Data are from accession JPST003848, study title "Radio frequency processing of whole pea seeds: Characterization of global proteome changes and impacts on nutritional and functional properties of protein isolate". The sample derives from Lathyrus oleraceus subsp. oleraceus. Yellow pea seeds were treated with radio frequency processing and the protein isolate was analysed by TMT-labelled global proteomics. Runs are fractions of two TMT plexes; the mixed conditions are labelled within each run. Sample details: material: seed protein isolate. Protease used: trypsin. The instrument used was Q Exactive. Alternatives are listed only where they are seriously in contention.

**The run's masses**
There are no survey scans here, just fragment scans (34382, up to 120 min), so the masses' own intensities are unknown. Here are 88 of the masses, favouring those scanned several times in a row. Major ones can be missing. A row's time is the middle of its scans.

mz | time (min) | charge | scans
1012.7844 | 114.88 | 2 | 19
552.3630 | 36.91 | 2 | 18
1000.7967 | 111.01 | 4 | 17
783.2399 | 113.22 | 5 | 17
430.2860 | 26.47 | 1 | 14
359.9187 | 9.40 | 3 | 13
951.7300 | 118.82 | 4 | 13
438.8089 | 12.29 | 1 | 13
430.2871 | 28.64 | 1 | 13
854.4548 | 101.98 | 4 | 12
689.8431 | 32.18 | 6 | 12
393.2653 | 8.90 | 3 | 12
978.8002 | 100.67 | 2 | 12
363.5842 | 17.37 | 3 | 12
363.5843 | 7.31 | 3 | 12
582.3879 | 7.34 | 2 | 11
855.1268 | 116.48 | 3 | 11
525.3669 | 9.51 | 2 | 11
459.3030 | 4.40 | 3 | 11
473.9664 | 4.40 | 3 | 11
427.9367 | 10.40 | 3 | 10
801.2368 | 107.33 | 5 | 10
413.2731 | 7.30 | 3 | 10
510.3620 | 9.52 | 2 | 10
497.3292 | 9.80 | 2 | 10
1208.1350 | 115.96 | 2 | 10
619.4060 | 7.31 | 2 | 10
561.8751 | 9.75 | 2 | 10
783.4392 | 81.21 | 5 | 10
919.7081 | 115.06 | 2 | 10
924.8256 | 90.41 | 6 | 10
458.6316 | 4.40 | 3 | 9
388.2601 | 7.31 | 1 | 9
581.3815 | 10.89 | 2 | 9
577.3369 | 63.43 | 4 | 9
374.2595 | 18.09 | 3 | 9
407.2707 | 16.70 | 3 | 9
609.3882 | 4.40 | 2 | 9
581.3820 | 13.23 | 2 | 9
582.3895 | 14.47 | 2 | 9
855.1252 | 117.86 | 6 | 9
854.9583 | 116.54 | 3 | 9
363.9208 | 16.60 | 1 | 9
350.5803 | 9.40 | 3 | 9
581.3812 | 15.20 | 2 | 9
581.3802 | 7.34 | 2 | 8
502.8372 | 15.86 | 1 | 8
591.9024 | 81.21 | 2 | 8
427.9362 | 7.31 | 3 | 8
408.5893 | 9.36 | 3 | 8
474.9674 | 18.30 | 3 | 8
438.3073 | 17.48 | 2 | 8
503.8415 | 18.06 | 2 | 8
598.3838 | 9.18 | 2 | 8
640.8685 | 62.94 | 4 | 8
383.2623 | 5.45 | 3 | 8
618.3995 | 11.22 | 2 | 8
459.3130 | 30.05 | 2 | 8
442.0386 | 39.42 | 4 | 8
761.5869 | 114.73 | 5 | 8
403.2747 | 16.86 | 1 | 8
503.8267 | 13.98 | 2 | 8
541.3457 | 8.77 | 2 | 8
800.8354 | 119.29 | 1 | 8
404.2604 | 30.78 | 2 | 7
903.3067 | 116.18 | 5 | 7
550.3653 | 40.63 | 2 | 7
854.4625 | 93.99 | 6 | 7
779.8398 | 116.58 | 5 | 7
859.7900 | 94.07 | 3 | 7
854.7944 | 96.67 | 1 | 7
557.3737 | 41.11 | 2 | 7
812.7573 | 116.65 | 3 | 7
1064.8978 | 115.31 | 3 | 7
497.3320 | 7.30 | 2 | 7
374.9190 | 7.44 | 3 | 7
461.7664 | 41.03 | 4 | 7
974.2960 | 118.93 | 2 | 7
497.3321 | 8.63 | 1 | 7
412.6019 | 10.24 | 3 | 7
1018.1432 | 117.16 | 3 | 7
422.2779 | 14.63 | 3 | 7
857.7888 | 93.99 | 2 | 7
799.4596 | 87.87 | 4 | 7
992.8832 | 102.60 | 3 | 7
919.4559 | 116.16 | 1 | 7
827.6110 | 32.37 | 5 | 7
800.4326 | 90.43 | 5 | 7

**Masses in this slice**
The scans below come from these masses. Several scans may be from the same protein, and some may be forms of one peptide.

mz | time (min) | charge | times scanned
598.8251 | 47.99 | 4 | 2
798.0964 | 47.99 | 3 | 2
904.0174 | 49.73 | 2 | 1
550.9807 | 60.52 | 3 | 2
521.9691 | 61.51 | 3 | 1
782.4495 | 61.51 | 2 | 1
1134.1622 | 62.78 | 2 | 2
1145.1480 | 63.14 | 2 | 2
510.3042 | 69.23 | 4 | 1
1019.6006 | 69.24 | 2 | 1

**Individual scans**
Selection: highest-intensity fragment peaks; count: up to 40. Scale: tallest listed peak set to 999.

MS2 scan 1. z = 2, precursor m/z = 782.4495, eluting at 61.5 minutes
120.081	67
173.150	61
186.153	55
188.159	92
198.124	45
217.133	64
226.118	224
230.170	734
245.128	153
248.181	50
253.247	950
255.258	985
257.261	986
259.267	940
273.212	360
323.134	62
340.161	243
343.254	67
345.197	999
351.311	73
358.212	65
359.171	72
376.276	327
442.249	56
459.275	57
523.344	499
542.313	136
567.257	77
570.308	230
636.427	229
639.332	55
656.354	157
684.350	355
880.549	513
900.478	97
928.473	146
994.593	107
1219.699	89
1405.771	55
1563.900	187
Rank 1: (tmt)-DPQNPFIFK(tmt) (99%)
Fragment matches:
376.276 → y1
523.344 → y2
636.427 → y3
880.549 → y5
994.593 → y6
1219.699 → y8
345.197 → b1
442.249 → b2
570.308 → b3
684.350 → b4
928.473 → b6
542.313 → a3
656.354 → a4
900.478 → a6
1563.900 → precursor
340.161 → internal-PQN
358.212 → internal-PFI
359.171 → internal-NPF
120.081 → imm(F)
230.170 → tag ion

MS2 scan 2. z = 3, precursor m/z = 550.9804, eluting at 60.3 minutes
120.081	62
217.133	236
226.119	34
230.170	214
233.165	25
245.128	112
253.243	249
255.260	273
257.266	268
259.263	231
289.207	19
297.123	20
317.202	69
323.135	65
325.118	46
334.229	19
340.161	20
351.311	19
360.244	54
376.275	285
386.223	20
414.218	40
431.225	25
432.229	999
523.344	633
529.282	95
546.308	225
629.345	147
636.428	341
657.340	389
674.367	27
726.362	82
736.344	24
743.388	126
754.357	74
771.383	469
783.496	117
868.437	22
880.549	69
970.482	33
Relative to scan 1, this peptide measures about 87.03 Da heavier. Recurring here: that scan's y1, y2, y3 and y5. Shifted by that mass: scan 1's b1 to 432.229 (b2 here), b2 to 529.282 (b3 here), b3 to 657.340 (b4 here), b4 to 771.383 (b5 here).
Rank 1: (tmt)-SDPQNPFIFK(tmt) (99%)
Fragment matches:
376.275 → y1
523.344 → y2
636.428 → y3
783.496 → y4
880.549 → y5
317.202 → b1
432.229 → b2
529.282 → b3
657.340 → b4
771.383 → b5
868.437 → b6
414.218 → b2-H2O
754.357 → b5-NH3
289.207 → a1
629.345 → a4
743.388 → a5
217.133 → internal-PF-CO
226.119 → internal-PQ
245.128 → internal-PF
340.161 → internal-PQN
120.081 → imm(F)
230.170 → tag ion

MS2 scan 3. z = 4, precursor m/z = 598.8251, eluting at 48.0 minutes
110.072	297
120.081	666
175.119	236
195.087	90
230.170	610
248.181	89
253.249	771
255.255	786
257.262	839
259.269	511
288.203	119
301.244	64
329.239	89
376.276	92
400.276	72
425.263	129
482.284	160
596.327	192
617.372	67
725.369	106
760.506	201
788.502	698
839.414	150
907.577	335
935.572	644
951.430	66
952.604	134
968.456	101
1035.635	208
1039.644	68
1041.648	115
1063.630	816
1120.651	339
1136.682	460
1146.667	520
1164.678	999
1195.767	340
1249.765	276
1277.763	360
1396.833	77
Rank 1: (tmt)-SNK(tmt)FQTLFENENGHIR (99%)
Fragment matches:
175.119 → y1
288.203 → y2
425.263 → y3
482.284 → y4
596.327 → y5
725.369 → y6
839.414 → y7
968.456 → y8
788.502 → b3
935.572 → b4
1063.630 → b5
1164.678 → b6
1277.763 → b7
951.430 → y8-NH3
1146.667 → b6-H2O
760.506 → a3
907.577 → a4
1035.635 → a5
1136.682 → a6
1249.765 → a7
195.087 → internal-GH
110.072 → imm(H)
120.081 → imm(F)
230.170 → tag ion

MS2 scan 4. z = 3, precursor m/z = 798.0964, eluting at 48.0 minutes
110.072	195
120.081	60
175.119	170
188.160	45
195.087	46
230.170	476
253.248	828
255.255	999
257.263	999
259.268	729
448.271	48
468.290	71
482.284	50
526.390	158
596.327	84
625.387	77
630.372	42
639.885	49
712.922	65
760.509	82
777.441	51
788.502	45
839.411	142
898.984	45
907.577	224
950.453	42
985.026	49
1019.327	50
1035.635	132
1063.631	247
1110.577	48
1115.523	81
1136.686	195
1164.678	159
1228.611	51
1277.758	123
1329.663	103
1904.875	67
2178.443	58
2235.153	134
Same neutral mass as scan 3, in a different charge state and at about the same time. Shared peaks include that scan's b3, b5, b6, b7, y1, y4, y5 and y7.
Rank 1: (tmt)-SNK(tmt)FQTLFENENGHIR (99%)
Fragment matches:
175.119 → y1
482.284 → y4
596.327 → y5
839.411 → y7
1115.523 → y9
1228.611 → y10
1329.663 → y11
788.502 → b3
468.290 → b4++
1063.631 → b5
1164.678 → b6
1277.758 → b7
712.922 → b8++
777.441 → b9++
898.984 → b11++
950.453 → y8-H2O
760.509 → a3
1035.635 → a5
1136.686 → a6
110.072 → imm(H)
120.081 → imm(F)
230.170 → tag ion

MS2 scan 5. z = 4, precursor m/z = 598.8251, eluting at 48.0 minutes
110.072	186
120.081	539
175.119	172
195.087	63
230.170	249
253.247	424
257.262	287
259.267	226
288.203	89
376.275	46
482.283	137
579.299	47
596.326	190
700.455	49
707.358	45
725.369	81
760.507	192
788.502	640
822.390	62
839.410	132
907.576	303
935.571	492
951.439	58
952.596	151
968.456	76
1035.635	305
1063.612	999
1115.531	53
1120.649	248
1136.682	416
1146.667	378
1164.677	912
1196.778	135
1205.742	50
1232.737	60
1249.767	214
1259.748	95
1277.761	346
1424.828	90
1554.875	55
Same precursor as scan 3 and at about the same time. Recurring here: scan 3's b7, y1, y2, y4, y5, y6, y7 and y8.
Rank 1: (tmt)-SNK(tmt)FQTLFENENGHIR (99%)
Fragment matches:
175.119 → y1
288.203 → y2
482.283 → y4
596.326 → y5
725.369 → y6
839.410 → y7
968.456 → y8
1115.531 → y9
788.502 → b3
935.571 → b4
1164.677 → b6
1277.761 → b7
1424.828 → b8
579.299 → y5-NH3
707.358 → y6-H2O
822.390 → y7-NH3
1146.667 → b6-H2O
1259.748 → b7-H2O
760.507 → a3
907.576 → a4
1136.682 → a6
1249.767 → a7
195.087 → internal-GH
110.072 → imm(H)
120.081 → imm(F)
230.170 → tag ion

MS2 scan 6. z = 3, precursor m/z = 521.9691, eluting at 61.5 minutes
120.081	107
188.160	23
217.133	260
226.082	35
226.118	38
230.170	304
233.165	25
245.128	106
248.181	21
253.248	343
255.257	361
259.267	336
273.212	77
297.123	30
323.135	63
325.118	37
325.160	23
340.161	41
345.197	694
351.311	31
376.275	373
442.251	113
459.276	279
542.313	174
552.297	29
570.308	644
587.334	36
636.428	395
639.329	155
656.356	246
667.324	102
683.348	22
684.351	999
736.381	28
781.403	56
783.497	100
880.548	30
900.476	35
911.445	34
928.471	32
Same neutral mass as scan 1, at another charge and at about the same time. Recurring here: scan 1's b1, b2, b3, b4, b6, y1, y3 and y5.
Rank 1: (tmt)-DPQNPFIFK(tmt) (99%)
Fragment matches:
376.275 → y1
636.428 → y3
783.497 → y4
880.548 → y5
345.197 → b1
442.251 → b2
570.308 → b3
684.351 → b4
781.403 → b5
928.471 → b6
552.297 → b3-H2O
667.324 → b4-NH3
911.445 → b6-NH3
542.313 → a3
656.356 → a4
900.476 → a6
217.133 → internal-PF-CO
226.118 → internal-PQ
245.128 → internal-PF
340.161 → internal-PQN
120.081 → imm(F)
230.170 → tag ion

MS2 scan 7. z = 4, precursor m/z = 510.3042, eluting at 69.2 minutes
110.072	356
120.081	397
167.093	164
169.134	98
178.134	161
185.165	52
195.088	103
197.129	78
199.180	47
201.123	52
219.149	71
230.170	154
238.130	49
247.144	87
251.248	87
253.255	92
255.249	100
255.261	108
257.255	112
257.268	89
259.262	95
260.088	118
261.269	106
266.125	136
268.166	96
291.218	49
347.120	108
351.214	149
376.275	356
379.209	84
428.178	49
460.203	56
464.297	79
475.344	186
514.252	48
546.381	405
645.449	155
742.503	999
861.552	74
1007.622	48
Rank 1: LSSGDVFVILAGHPVAVK(tmt) (90%)
Fragment matches:
376.275 → y1
475.344 → y2
546.381 → y3
645.449 → y4
742.503 → y5
1007.622 → y8
201.123 → b2
460.203 → b5
167.093 → internal-GH-CO
169.134 → internal-PV-CO
195.088 → internal-GH
197.129 → internal-PV
219.149 → internal-VF-CO
247.144 → internal-VF
260.088 → internal-SGD
266.125 → internal-AGH
268.166 → internal-PVA
347.120 → internal-SSGD
379.209 → internal-LAGH
110.072 → imm(H)
120.081 → imm(F)
230.170 → tag ion

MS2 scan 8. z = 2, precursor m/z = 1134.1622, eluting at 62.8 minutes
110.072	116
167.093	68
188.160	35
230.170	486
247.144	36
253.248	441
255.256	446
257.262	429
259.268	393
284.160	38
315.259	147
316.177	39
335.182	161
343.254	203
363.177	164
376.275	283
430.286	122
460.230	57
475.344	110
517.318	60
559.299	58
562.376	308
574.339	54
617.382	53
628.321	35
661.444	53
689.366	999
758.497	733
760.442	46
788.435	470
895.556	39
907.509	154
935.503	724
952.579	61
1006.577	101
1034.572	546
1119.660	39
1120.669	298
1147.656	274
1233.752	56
Rank 1: (tmt)-LSSGDVFVIPAGHPVSVK(tmt) (99%)
Fragment matches:
376.275 → y1
475.344 → y2
562.376 → y3
661.444 → y4
758.497 → y5
895.556 → y6
952.579 → y7
1120.669 → y9
1233.752 → y10
617.382 → y10++
343.254 → b1
430.286 → b2
517.318 → b3
574.339 → b4
689.366 → b5
788.435 → b6
935.503 → b7
1034.572 → b8
1147.656 → b9
315.259 → a1
760.442 → a6
907.509 → a7
1006.577 → a8
1119.660 → a9
247.144 → internal-VF
284.160 → internal-PVS
363.177 → internal-PAGH
460.230 → internal-PAGHP
559.299 → internal-PAGHPV
110.072 → imm(H)
230.170 → tag ion

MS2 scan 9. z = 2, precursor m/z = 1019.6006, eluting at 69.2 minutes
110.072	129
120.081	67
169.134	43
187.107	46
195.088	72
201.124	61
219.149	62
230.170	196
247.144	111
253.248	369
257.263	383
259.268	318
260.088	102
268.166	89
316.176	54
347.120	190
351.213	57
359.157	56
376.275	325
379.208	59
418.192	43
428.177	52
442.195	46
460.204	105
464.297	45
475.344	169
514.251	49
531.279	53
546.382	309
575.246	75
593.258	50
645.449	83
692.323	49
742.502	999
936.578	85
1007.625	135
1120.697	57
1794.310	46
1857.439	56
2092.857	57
The same neutral mass as scan 7, in a different charge state and at about the same time. Recurring here: that scan's b2, b5, y1, y2, y3, y4, y5 and y8.
Rank 1: LSSGDVFVILAGHPVAVK(tmt) (99%)
Fragment matches:
376.275 → y1
475.344 → y2
546.382 → y3
645.449 → y4
742.502 → y5
936.578 → y7
1007.625 → y8
1120.697 → y9
201.124 → b2
460.204 → b5
442.195 → b5-H2O
195.088 → internal-GH
219.149 → internal-VF-CO
247.144 → internal-VF
260.088 → internal-SGD
268.166 → internal-PVA
347.120 → internal-SSGD
359.157 → internal-SGDV
379.208 → internal-LAGH
110.072 → imm(H)
120.081 → imm(F)
230.170 → tag ion

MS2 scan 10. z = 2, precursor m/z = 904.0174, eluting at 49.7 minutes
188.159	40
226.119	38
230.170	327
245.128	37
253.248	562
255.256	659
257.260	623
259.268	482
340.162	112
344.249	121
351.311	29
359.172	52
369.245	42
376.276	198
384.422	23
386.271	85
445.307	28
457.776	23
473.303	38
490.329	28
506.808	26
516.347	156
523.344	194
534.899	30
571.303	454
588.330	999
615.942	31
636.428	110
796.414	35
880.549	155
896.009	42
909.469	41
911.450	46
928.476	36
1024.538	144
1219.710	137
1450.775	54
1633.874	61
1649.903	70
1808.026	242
Relative to scan 2, the neutral mass is about 156.10 Da heavier. The peaks in common include scan 2's y1, y2, y3 and y5. Shifted by that mass: scan 2's b1 to 473.303 (b2 here), b2 to 588.330 (b3 here), b6 to 1024.538 (b7 here).
Rank 1: (tmt)-RSDPQNPFIFK(tmt) (99%)
Fragment matches:
376.276 → y1
523.344 → y2
636.428 → y3
880.549 → y5
1219.710 → y8
386.271 → b1
473.303 → b2
588.330 → b3
1024.538 → b7
571.303 → b3-NH3
796.414 → b5-NH3
909.469 → b6-H2O
445.307 → a2
340.162 → internal-PQN
359.172 → internal-NPF
230.170 → tag ion

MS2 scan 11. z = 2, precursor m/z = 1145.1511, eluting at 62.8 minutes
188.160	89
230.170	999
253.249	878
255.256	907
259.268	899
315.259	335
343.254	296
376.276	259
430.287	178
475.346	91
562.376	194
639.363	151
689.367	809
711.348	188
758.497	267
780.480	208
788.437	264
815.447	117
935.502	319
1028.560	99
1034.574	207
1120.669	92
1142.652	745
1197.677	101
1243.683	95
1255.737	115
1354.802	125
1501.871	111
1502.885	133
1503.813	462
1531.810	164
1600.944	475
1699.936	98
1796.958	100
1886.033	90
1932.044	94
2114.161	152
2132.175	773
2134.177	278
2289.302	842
Rank 1: no peptide assigned

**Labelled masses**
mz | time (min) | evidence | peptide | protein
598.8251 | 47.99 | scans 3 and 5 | (tmt)-SNK(tmt)FQTLFENENGHIR | Vicilin (P13918)
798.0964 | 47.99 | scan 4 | (tmt)-SNK(tmt)FQTLFENENGHIR | Vicilin (P13918)
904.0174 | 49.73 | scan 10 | (tmt)-RSDPQNPFIFK(tmt) | Vicilin (P13918)
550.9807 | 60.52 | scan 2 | (tmt)-SDPQNPFIFK(tmt) | Vicilin (P13918)
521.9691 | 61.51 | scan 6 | (tmt)-DPQNPFIFK(tmt) | Vicilin (P13918)
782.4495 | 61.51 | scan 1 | (tmt)-DPQNPFIFK(tmt) | Vicilin (P13918)
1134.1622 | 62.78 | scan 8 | (tmt)-LSSGDVFVIPAGHPVSVK(tmt) | a variant or close relative of Vicilin (P13918)
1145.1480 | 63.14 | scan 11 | unlabelled | -
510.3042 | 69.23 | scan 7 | LSSGDVFVILAGHPVAVK(tmt) | a variant or close relative of Vicilin (P13918)
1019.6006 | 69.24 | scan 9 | LSSGDVFVILAGHPVAVK(tmt) | a variant or close relative of Vicilin (P13918)

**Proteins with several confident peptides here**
- Scans 1, 2, 3, 4, 5, 6, 7, 8, 9 and 10: 6 peptides of Vicilin (P13918) or of its close relatives.